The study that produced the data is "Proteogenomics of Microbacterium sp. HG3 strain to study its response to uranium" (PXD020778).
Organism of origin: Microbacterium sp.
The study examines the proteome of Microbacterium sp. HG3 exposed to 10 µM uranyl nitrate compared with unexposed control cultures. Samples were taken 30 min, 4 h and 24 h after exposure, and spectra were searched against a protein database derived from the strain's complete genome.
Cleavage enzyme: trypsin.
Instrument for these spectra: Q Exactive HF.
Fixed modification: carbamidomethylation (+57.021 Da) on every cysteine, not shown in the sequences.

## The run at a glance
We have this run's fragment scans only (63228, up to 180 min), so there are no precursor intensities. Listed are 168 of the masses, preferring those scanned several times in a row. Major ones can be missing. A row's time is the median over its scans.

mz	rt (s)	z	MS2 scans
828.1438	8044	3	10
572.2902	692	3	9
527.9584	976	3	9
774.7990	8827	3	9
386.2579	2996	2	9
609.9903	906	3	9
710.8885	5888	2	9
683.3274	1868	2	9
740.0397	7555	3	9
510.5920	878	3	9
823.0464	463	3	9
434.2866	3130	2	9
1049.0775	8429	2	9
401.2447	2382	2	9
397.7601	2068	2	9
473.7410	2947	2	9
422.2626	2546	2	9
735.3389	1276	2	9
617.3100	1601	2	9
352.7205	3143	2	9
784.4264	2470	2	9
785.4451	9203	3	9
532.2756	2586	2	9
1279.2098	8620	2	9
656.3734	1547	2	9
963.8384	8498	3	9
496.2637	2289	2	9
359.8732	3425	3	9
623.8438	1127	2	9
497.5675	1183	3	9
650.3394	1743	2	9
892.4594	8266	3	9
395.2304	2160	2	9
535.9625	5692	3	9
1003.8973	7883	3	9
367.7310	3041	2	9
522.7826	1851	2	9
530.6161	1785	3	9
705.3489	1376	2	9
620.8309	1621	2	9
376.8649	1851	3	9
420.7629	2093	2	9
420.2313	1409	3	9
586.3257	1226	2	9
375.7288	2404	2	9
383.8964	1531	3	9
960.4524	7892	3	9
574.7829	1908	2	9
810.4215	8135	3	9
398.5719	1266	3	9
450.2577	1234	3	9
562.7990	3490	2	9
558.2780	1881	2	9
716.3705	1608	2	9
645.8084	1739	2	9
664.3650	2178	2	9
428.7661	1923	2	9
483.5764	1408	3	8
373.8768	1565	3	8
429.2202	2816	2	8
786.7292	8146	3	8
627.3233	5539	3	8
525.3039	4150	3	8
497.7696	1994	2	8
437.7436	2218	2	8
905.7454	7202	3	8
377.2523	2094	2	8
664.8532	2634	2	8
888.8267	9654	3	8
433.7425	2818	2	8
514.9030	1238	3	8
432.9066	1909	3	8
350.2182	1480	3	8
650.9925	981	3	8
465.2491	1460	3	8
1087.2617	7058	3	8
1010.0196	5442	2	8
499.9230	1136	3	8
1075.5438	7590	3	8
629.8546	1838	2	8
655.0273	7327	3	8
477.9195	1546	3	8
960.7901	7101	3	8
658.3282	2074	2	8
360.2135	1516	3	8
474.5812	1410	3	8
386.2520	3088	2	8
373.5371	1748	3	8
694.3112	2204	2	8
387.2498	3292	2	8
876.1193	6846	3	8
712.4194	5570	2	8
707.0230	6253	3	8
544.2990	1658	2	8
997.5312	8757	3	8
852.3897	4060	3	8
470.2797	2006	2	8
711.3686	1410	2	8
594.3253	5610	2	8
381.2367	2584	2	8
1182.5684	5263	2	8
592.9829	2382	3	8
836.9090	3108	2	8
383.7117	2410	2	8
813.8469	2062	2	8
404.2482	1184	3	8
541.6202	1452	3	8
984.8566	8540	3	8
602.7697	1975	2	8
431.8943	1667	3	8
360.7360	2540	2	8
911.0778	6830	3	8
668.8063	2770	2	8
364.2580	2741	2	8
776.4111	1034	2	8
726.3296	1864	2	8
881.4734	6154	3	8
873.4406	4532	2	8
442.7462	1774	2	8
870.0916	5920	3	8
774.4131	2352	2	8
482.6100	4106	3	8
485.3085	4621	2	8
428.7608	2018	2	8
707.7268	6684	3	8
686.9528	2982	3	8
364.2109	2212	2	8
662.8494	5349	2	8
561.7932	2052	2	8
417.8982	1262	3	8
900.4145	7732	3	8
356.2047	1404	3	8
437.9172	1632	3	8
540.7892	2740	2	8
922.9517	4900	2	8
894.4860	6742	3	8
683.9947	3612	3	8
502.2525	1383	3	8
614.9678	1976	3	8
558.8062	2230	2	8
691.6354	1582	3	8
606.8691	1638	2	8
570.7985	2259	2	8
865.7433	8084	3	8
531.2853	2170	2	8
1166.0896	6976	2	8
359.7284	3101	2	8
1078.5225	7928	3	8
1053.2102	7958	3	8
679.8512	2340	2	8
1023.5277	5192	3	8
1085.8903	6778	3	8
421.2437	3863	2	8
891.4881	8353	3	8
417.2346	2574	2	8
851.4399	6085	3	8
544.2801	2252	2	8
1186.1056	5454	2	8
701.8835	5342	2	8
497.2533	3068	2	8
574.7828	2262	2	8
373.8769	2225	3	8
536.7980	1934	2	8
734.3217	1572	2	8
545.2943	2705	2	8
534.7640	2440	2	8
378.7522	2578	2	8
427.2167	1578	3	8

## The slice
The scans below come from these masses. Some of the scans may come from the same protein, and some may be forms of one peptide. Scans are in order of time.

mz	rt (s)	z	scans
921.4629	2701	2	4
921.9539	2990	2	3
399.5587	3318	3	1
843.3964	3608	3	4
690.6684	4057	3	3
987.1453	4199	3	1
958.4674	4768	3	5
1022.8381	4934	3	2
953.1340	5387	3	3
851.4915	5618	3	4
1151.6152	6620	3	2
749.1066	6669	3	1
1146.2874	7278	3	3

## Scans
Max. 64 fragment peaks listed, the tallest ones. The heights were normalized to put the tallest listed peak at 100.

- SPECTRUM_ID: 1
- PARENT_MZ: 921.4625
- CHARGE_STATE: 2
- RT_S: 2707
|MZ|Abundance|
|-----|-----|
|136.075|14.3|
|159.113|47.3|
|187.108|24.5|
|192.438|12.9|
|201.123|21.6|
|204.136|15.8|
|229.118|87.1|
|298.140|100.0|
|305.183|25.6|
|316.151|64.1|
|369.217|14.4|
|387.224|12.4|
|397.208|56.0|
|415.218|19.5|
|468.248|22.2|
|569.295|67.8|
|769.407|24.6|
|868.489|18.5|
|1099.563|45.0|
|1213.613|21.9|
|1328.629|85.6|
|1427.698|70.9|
Fragment annotation: 204.136 [y2 +GK]; 305.183 [y3 +T]; 468.248 [y4 +Y]; 569.295 [y5 +T]; 769.407 [y7 +TV]; 868.489 [y8 +V]; 1099.563 [y11 +GSS]; 1213.613 [y12 +N]; 1328.629 [y13 +D]; 1427.698 [y14 +V]; 229.118 [b2 +VE]; 316.151 [b3 +S]; 415.218 [b4 +V]; 187.108 [y2-NH3]; 298.140 [b3-H2O]; 397.208 [b4-H2O]; 201.123 [a2]; 387.224 [a4]; 136.075 [Imm-Y]
Peptide candidates:
* VESVVDNGSSVTVTYTGK [99%]
Source protein: Dihydrolipoyl dehydrogenase (lpdA, A0ACD4B9U1, Microbacterium maritypicum)

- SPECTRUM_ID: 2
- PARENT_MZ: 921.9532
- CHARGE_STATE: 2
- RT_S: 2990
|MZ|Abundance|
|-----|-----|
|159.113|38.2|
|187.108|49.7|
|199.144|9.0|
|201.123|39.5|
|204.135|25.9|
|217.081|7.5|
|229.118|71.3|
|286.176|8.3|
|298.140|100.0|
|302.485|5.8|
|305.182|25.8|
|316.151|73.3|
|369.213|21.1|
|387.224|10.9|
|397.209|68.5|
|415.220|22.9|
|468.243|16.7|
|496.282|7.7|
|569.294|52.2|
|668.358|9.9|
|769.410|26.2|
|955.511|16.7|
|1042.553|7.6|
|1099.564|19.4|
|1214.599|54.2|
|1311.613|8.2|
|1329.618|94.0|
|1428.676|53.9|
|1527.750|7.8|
Against scan 1, this peptide measures about 0.98 Da heavier. Shared peaks include that scan's b3, b4, y2, y3, y4, y5, y7 and y11. Shifted by that mass: that scan's y12 to 1214.599, y13 to 1329.618, y14 to 1428.676.
Fragment annotation: 204.135 [y2 +GK]; 305.182 [y3 +T]; 468.243 [y4 +Y]; 569.294 [y5 +T]; 668.358 [y6 +V]; 769.410 [y7 +T]; 955.511 [y9 +SV]; 1042.553 [y10 +S]; 1099.564 [y11 +G]; 1214.599 [y12 +N[+0.9840]]; 1329.618 [y13 +D]; 1428.676 [y14 +V]; 1527.750 [y15 +V]; 229.118 [b2 +VE]; 316.151 [b3 +S]; 415.220 [b4 +V]; 187.108 [y2-NH3]; 1311.613 [y13-H2O]; 298.140 [b3-H2O]; 397.209 [b4-H2O]; 496.282 [b5-H2O]; 201.123 [a2]; 387.224 [a4]; 199.144 [VV internal]; 217.081 [ES internal]; 286.176 [SVV internal]
Peptide candidates:
* VESVVDN[+0.9840]GSSVTVTYTGK [99%]
Source protein: Dihydrolipoyl dehydrogenase (lpdA, A0ACD4B9U1, Microbacterium maritypicum)

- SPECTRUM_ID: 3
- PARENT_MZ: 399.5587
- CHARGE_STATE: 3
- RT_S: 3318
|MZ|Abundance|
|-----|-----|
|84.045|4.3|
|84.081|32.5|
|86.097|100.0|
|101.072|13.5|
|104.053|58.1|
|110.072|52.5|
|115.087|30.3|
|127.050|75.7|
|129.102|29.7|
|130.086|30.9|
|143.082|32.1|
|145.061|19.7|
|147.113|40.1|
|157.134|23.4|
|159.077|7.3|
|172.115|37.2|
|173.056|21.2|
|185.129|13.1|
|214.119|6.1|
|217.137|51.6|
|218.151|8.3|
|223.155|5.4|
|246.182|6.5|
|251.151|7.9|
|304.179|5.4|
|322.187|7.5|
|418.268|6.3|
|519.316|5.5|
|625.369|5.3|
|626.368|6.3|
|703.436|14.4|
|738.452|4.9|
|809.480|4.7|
Fragment annotation: 147.113 [y1 +K]; 218.151 [y2 +A]; 418.268 [y4 +SL]; 519.316 [y5 +T]; 703.436 [y7 +AL]; 173.056 [b2 +GD]; 129.102 [y1-H2O]; 130.086 [y1-NH3]; 145.061 [a2]; 322.187 [ALH internal]; 84.081 [Imm-K-NH3]; 86.097 [Imm-L/I]; 110.072 [Imm-H]
Peptide candidates:
* GDALHALTSLAK [99%]

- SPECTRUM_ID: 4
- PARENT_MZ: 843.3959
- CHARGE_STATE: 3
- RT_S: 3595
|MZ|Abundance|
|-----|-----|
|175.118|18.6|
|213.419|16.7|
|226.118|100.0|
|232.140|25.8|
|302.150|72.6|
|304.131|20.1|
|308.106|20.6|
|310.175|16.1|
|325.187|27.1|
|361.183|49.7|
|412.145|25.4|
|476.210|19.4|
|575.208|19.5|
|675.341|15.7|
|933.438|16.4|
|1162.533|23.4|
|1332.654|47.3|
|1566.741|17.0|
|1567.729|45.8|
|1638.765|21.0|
Fragment annotation: 175.118 [y1 +R]; 232.140 [y2 +G]; 361.183 [y3 +E]; 476.210 [y4 +D]; 675.341 [y6 +AK]; 1162.533 [y10]; 1566.741 [y14]; 302.150 [b3-H2O]; 226.118 [PQ internal]; 308.106 [FC internal]; 325.187 [PQV internal]
Peptide candidates:
* ATFCSPQVASFGLTEQQ[+0.9840]AKDEGR [50%]
* ATFCSPQVASFGLTEQ[+0.9840]QAKDEGR [35%]
Source protein: Dihydrolipoyl dehydrogenase (lpdA, A0ACD4B9U1, Microbacterium maritypicum)

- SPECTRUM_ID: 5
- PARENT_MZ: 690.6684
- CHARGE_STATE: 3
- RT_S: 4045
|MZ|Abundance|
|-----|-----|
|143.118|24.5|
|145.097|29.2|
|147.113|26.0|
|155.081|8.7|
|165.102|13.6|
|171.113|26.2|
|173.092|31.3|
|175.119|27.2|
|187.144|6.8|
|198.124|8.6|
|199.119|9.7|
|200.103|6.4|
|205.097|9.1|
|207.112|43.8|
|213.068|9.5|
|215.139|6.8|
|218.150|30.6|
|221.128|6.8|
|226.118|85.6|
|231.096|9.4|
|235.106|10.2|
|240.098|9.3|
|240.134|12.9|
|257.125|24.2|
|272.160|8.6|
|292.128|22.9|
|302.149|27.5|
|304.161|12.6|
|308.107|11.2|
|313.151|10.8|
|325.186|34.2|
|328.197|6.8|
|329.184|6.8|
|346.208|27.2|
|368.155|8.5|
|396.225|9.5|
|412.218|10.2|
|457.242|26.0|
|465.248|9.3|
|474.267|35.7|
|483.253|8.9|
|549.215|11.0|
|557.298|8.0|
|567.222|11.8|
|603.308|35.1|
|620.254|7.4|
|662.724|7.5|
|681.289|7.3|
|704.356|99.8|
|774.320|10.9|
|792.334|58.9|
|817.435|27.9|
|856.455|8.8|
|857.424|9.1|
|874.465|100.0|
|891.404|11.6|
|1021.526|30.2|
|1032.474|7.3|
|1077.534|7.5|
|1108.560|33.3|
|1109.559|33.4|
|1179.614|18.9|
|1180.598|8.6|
Fragment annotation: 147.113 [y1 +K]; 218.150 [y2 +A]; 346.208 [y3 +Q]; 474.267 [y4 +Q]; 603.308 [y5 +E]; 704.356 [y6 +T]; 817.435 [y7 +L]; 874.465 [y8 +G]; 1021.526 [y9 +F]; 1108.560 [y10 +S]; 173.092 [b2 +AT]; 567.222 [b5 +FCS]; 792.334 [b7 +PQ]; 891.404 [b8 +V]; 328.197 [y3-H2O]; 329.184 [y3-NH3]; 457.242 [y4-NH3]; 856.455 [y8-H2O]; 155.081 [b2-H2O]; 302.149 [b3-H2O]; 549.215 [b5-H2O]; 774.320 [b7-H2O]; 145.097 [a2]; 143.118 [VA-CO internal]; 171.113 [VA internal]; 187.144 [LT-CO internal]; 198.124 [PQ-CO internal]; 200.103 [QA internal]; 205.097 [FG internal]; 207.112 [SF-CO internal]; 215.139 [LT internal]; 226.118 [PQ internal]; 231.096 [TE internal]; 235.106 [SF internal]; 257.125 [QQ internal]; 272.160 [GLT internal]; 292.128 [SFG internal]; 308.107 [FC internal]; 313.151 [SPQ internal]; 325.186 [PQV internal]; 396.225 [PQVA internal]; 412.218 [SPQV internal]; 483.253 [PQVAS internal]; 1109.559 [y10 isotope]
Peptide candidates:
* ATFCSPQVASFGLTEQQAK [99%]
Source protein: Dihydrolipoyl dehydrogenase (lpdA, A0ACD4B9U1, Microbacterium maritypicum)

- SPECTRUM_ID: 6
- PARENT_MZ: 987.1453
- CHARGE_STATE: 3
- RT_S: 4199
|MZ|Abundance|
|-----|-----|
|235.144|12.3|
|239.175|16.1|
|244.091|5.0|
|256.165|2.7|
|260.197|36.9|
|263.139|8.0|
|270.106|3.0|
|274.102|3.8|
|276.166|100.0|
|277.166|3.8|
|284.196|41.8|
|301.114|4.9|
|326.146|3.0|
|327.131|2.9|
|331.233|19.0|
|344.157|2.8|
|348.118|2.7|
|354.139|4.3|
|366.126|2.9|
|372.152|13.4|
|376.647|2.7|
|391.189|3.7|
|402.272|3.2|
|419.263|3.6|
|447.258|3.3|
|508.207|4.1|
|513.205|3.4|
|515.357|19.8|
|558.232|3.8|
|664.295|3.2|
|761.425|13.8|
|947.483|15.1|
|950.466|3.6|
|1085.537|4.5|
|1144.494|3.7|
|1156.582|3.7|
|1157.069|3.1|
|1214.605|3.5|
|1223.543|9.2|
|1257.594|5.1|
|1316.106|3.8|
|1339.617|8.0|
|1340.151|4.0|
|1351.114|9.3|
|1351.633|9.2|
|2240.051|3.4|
Fragment annotation: 260.197 [y2 +LK]; 331.233 [y3 +A]; 402.272 [y4 +A]; 515.357 [y5 +L]; 244.091 [b3 +GAD]; 301.114 [b4 +G]; 372.152 [b5 +A]; 558.232 [b6 +W]; 1144.494 [b12]; 354.139 [b5-H2O]; 344.157 [a5]; 256.165 [LAA internal]
Peptide candidates:
* GADGAWGLATEDEGRRPQTTMEDLAALK [90%]

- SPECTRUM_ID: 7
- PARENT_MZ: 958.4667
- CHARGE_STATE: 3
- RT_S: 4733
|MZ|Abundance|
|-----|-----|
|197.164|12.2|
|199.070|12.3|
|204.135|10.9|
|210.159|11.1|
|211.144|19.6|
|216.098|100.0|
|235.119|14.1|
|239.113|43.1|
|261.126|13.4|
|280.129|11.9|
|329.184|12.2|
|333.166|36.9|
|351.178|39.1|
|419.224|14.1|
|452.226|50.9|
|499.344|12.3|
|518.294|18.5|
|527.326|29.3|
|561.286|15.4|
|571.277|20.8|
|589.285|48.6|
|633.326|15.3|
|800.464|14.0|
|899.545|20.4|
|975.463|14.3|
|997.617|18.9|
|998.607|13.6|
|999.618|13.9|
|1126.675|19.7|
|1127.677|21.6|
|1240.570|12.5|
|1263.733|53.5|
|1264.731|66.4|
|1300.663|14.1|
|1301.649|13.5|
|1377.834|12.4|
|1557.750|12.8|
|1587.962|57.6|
Fragment annotation: 280.129 [y2 +NF]; 975.463 [y9]; 351.178 [b3 +NVH]; 452.226 [b4 +T]; 589.285 [b5 +H]; 1300.663 [b12]; 1557.750 [b14 +QE]; 333.166 [b3-H2O]; 571.277 [b5-H2O]; 561.286 [a5]
Peptide candidates:
* NVHTHPTLSEALQEGFHGLAGHM[+15.9949]INF [90%]
Source protein: Dihydrolipoyl dehydrogenase (lpdA, A0ACD4B9U1, Microbacterium maritypicum)

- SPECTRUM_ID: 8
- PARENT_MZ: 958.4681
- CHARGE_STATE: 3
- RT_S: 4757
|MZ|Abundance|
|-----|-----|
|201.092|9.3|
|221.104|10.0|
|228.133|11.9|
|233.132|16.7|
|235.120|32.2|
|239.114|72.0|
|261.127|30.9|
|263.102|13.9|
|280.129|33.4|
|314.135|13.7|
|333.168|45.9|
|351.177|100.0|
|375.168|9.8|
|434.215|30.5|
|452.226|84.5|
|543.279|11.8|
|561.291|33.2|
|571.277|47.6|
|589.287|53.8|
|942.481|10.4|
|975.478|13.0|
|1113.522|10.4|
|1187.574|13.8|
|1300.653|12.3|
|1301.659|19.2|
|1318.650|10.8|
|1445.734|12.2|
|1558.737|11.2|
Same precursor as scan 7 and at about the same time. Shared peaks include scan 7's b3, b4, b5, b12, y2 and y9.
Fragment annotation: 280.129 [y2 +NF]; 975.478 [y9]; 351.177 [b3 +NVH]; 452.226 [b4 +T]; 589.287 [b5 +H]; 1187.574 [b11]; 1300.653 [b12 +L]; 263.102 [y2-NH3]; 333.168 [b3-H2O]; 434.215 [b4-H2O]; 571.277 [b5-H2O]; 561.291 [a5]; 221.104 [HT-H2O internal]; 228.133 [IN internal]; 233.132 [M[+15.9949]I-CO internal]; 235.120 [HP internal]; 239.114 [HT internal]; 261.127 [M[+15.9949]I internal]; 375.168 [M[+15.9949]IN internal]; 1301.659 [b12 isotope]
Peptide candidates:
* NVHTHPTLSEALQEGFHGLAGHM[+15.9949]INF [90%]
Source protein: Dihydrolipoyl dehydrogenase (lpdA, A0ACD4B9U1, Microbacterium maritypicum)

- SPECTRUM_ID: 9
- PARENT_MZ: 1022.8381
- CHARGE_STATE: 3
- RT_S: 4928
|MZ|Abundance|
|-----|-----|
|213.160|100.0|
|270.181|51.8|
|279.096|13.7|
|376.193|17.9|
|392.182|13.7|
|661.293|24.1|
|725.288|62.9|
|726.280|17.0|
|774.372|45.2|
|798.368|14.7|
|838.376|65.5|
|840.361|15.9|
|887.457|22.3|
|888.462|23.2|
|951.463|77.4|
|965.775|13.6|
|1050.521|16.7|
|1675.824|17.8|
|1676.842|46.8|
Fragment annotation: -
Peptide candidates: not identified

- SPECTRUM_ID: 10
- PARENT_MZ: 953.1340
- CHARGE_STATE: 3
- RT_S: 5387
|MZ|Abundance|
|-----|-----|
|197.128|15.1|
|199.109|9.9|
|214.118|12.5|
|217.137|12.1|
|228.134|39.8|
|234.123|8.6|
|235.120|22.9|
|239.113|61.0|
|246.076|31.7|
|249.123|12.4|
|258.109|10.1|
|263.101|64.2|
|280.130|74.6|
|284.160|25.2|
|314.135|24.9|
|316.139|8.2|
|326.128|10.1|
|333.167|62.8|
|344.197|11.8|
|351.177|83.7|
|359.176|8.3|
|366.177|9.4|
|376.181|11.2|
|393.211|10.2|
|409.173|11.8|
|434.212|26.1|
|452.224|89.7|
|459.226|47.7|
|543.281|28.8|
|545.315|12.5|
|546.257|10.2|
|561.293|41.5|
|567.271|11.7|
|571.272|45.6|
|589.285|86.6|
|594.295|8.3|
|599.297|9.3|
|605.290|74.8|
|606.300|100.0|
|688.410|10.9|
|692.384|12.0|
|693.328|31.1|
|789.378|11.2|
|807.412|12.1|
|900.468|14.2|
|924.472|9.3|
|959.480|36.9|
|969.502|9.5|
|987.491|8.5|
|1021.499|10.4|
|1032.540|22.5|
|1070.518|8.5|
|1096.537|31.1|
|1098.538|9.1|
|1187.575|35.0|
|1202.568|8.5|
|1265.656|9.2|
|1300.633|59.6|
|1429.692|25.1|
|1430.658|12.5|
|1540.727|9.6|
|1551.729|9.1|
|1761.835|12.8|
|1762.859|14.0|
Against scan 7, the neutral mass is about 16.00 Da lighter. The peaks in common include that scan's b3, b4, b5 and y2. Moved by the same mass: that scan's y9 to 959.480.
Fragment annotation: 280.130 [y2 +NF]; 393.211 [y3 +I]; 789.378 [y7]; 959.480 [y9 +GL]; 1096.537 [y10 +H]; 1300.633 [y12 +GF]; 1429.692 [y13 +E]; 214.118 [b2 +NV]; 351.177 [b3 +H]; 452.224 [b4 +T]; 589.285 [b5 +H]; 900.468 [b8 +PTL]; 987.491 [b9 +S]; 1187.575 [b11 +EA]; 594.295 [b11++]; 1761.835 [b16]; 1070.518 [b20++]; 263.101 [y2-NH3]; 376.181 [y3-NH3]; 333.167 [b3-H2O]; 434.212 [b4-H2O]; 571.272 [b5-H2O]; 969.502 [b9-H2O]; 1098.538 [b10-H2O]; 1540.727 [b14-NH3]; 561.293 [a5]; 199.109 [PT internal]; 228.134 [IN internal]; 235.120 [HP internal]; 239.113 [HT internal]; 258.109 [QE internal]; 326.128 [GHM internal]; 359.176 [MIN internal]
Peptide candidates:
* NVHTHPTLSEALQEGFHGLAGHMINF [99%]
Source protein: Dihydrolipoyl dehydrogenase (lpdA, A0ACD4B9U1, Microbacterium maritypicum)

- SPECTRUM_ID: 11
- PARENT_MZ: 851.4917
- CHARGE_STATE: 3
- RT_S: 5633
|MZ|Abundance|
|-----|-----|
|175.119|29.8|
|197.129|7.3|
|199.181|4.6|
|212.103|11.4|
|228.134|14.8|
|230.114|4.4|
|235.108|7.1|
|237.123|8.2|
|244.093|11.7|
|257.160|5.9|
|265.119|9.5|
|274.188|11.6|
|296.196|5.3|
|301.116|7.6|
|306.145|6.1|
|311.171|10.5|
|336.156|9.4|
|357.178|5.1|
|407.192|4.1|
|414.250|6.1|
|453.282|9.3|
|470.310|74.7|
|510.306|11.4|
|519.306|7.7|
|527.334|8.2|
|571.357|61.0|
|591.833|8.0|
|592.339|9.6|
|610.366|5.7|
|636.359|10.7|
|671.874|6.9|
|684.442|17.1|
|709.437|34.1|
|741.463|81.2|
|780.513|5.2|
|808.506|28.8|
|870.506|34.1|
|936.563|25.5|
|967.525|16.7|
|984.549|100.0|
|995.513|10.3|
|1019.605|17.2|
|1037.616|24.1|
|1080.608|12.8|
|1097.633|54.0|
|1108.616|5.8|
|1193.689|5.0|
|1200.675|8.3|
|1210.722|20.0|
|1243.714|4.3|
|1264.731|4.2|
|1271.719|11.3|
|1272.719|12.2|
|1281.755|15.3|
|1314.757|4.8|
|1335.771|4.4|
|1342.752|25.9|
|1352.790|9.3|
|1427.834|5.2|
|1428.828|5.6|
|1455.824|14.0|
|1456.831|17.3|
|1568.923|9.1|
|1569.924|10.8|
Fragment annotation: 175.119 [y1 +R]; 274.188 [y2 +V]; 470.310 [y4 +PV]; 571.357 [y5 +T]; 684.442 [y6 +I]; 741.463 [y7 +G]; 870.506 [y8 +E]; 984.549 [y9 +N]; 1097.633 [y10 +L]; 1210.722 [y11 +L]; 1281.755 [y12 +A]; 1352.790 [y13 +A]; 414.250 [b4]; 610.366 [b6 +PV]; 709.437 [b7 +V]; 808.506 [b8 +V]; 936.563 [b9 +Q]; 1037.616 [b10 +T]; 519.306 [b10++]; 1200.675 [b11 +Y]; 1271.719 [b12 +A]; 636.359 [b12++]; 1342.752 [b13 +A]; 671.874 [b13++]; 1455.824 [b14 +L]; 1568.923 [b15 +L]; 257.160 [y2-NH3]; 453.282 [y4-NH3]; 967.525 [y9-NH3]; 1080.608 [y10-NH3]; 1193.689 [y11-NH3]; 1264.731 [y12-NH3]; 1335.771 [y13-NH3]; 1019.605 [b10-H2O]; 510.306 [b10-H2O++]; 591.833 [b11-H2O++]; 780.513 [a8]; 1243.714 [a12]; 1314.757 [a13]; 1427.834 [a14]; 197.129 [PV internal]; 212.103 [QT-H2O internal]; 228.134 [VQ internal]; 230.114 [QT internal]; 235.108 [YA internal]; 237.123 [TY-CO internal]; 244.093 [NE internal]; 265.119 [TY internal]; 296.196 [PVV internal]; 301.116 [NEG internal]; 306.145 [YAA internal]; 336.156 [TYA internal]; 357.178 [LNE internal]; 407.192 [TYAA internal]; 592.339 [b11-H2O++ isotope]; 1272.719 [b12 isotope]; 1428.828 [a14 isotope]; 1456.831 [b14 isotope]; 1569.924 [b15 isotope]
Peptide candidates:
* TGVRPVVVQTYAALLNEGITPVVR [99%]

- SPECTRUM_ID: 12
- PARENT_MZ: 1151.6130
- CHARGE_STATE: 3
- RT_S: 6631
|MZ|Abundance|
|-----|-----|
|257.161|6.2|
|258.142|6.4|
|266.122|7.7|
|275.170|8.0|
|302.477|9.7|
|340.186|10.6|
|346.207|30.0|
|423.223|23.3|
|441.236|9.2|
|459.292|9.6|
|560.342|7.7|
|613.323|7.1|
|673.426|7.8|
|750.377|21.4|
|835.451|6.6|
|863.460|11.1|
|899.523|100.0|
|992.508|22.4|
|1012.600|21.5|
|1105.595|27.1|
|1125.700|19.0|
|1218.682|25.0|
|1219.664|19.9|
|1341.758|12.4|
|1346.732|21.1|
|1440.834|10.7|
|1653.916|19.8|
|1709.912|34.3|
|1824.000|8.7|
Fragment annotation: 275.170 [y2 +QK]; 346.207 [y3 +A]; 459.292 [y4 +L]; 560.342 [y5 +T]; 673.426 [y6 +L]; 899.523 [y8 +PE]; 1012.600 [y9 +L]; 1125.700 [y10 +L]; 1341.758 [y12 +SE]; 1440.834 [y13 +V]; 1709.912 [y16 +GPD]; 613.323 [b6]; 750.377 [b7 +H]; 863.460 [b8 +L]; 992.508 [b9 +E]; 1105.595 [b10 +L]; 1218.682 [b11 +I]; 1346.732 [b13 +GA]; 257.161 [y2-H2O]; 258.142 [y2-NH3]; 423.223 [b8-H2O++]; 340.186 [LPE internal]; 441.236 [PELT internal]
Peptide candidates:
* LIADAEHLELIGAHM[+15.9949]IGPDVSELLPELTLAQK [99%]
Source protein: Dihydrolipoyl dehydrogenase (lpdA, A0ACD4B9U1, Microbacterium maritypicum)

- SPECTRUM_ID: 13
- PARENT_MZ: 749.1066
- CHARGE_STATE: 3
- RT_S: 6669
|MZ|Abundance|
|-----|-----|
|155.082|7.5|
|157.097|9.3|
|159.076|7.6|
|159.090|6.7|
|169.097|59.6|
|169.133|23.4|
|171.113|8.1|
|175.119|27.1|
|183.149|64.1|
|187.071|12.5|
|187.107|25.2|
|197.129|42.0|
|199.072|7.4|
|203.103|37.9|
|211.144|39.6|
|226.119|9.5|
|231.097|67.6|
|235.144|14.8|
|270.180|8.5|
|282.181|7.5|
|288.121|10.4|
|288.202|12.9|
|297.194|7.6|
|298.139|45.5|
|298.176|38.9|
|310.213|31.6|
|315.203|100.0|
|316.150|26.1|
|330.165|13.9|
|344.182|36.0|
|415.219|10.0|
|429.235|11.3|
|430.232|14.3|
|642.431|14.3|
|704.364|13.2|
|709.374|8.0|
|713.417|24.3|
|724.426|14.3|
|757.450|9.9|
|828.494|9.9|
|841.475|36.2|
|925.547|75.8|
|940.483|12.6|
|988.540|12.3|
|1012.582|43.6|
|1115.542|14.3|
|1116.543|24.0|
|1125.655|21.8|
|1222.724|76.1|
Fragment annotation: -
Peptide candidates: no reliable match

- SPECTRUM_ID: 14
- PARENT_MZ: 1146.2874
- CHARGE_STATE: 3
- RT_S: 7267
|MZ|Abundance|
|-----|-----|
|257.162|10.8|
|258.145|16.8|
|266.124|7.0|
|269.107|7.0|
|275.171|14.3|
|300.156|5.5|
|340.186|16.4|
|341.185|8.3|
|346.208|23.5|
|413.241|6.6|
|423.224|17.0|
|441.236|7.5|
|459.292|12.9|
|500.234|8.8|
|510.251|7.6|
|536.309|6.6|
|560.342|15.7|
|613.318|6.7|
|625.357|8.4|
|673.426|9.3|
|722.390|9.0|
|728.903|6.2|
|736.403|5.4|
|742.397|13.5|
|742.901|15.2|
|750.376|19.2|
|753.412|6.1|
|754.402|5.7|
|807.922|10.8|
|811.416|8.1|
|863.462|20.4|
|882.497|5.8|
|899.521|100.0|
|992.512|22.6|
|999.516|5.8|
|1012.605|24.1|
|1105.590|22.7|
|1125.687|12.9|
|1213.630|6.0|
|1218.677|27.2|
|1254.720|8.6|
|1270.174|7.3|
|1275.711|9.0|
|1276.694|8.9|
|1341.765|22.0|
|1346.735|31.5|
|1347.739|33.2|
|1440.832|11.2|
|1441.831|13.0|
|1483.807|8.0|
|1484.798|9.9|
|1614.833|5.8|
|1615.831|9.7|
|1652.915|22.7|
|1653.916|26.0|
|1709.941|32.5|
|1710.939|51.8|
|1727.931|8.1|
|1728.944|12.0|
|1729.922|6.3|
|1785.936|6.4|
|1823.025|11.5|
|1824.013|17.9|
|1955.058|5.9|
Compared with scan 12, this peptide measures about 15.98 Da lighter. The peaks in common include that scan's y5, y6, y8, y9, y10, y12, y13 and y16.
Fragment annotation: 275.171 [y2 +QK]; 346.208 [y3 +A]; 459.292 [y4 +L]; 560.342 [y5 +T]; 673.426 [y6 +L]; 899.521 [y8 +PE]; 1012.605 [y9 +L]; 1125.687 [y10 +L]; 1254.720 [y11 +E]; 1341.765 [y12 +S]; 1440.832 [y13 +V]; 1652.915 [y15 +PD]; 1709.941 [y16 +G]; 1823.025 [y17 +I]; 413.241 [b4]; 613.318 [b6 +AE]; 750.376 [b7 +H]; 863.462 [b8 +L]; 992.512 [b9 +E]; 1105.590 [b10 +L]; 1218.677 [b11 +I]; 1275.711 [b12 +G]; 1346.735 [b13 +A]; 1483.807 [b14 +H]; 742.397 [b14++]; 1614.833 [b15 +M]; 807.922 [b15++]; 1727.931 [b16 +I]; 257.162 [y2-H2O]; 258.145 [y2-NH3]; 882.497 [y8-NH3]; 423.224 [b8-H2O++]; 266.124 [GAH internal]; 269.107 [HM internal]; 300.156 [IAD internal]; 340.186 [LPE internal]; 441.236 [PELT internal]; 625.357 [PELTLA internal]; 742.901 [b14++ isotope]; 1347.739 [b13 isotope]; 1441.831 [y13 isotope]; 1484.798 [b14 isotope]; 1615.831 [b15 isotope]; 1653.916 [y15 isotope]; 1710.939 [y16 isotope]; 1728.944 [b16 isotope]; 1824.013 [y17 isotope]
Peptide candidates:
* LIADAEHLELIGAHMIGPDVSELLPELTLAQK [99%]
Source protein: Dihydrolipoyl dehydrogenase (lpdA, A0ACD4B9U1, Microbacterium maritypicum)

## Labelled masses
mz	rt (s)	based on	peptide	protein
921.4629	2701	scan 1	VESVVDNGSSVTVTYTGK	lpdA
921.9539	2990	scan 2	VESVVDN[+0.9840]GSSVTVTYTGK	lpdA
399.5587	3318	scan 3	GDALHALTSLAK	-
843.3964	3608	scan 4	ATFCSPQVASFGLTEQQ[+0.9840]AKDEGR (site uncertain)	lpdA
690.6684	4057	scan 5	ATFCSPQVASFGLTEQQAK	lpdA
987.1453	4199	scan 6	GADGAWGLATEDEGRRPQTTMEDLAALK	-
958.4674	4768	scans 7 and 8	NVHTHPTLSEALQEGFHGLAGHM[+15.9949]INF	lpdA
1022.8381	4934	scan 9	unknown	-
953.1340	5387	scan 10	NVHTHPTLSEALQEGFHGLAGHMINF	lpdA
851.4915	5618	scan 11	TGVRPVVVQTYAALLNEGITPVVR	-
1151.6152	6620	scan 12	LIADAEHLELIGAHM[+15.9949]IGPDVSELLPELTLAQK	lpdA
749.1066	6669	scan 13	unknown	-
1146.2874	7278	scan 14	LIADAEHLELIGAHMIGPDVSELLPELTLAQK	lpdA

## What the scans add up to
- Scans 1, 2, 4, 5, 7, 8, 10, 12 and 14: 5 peptides of Dihydrolipoyl dehydrogenase (lpdA, A0ACD4B9U1, Microbacterium maritypicum). These scans cover residues 235-252, 349-371, 398-429 and 440-465 of its 465 residues.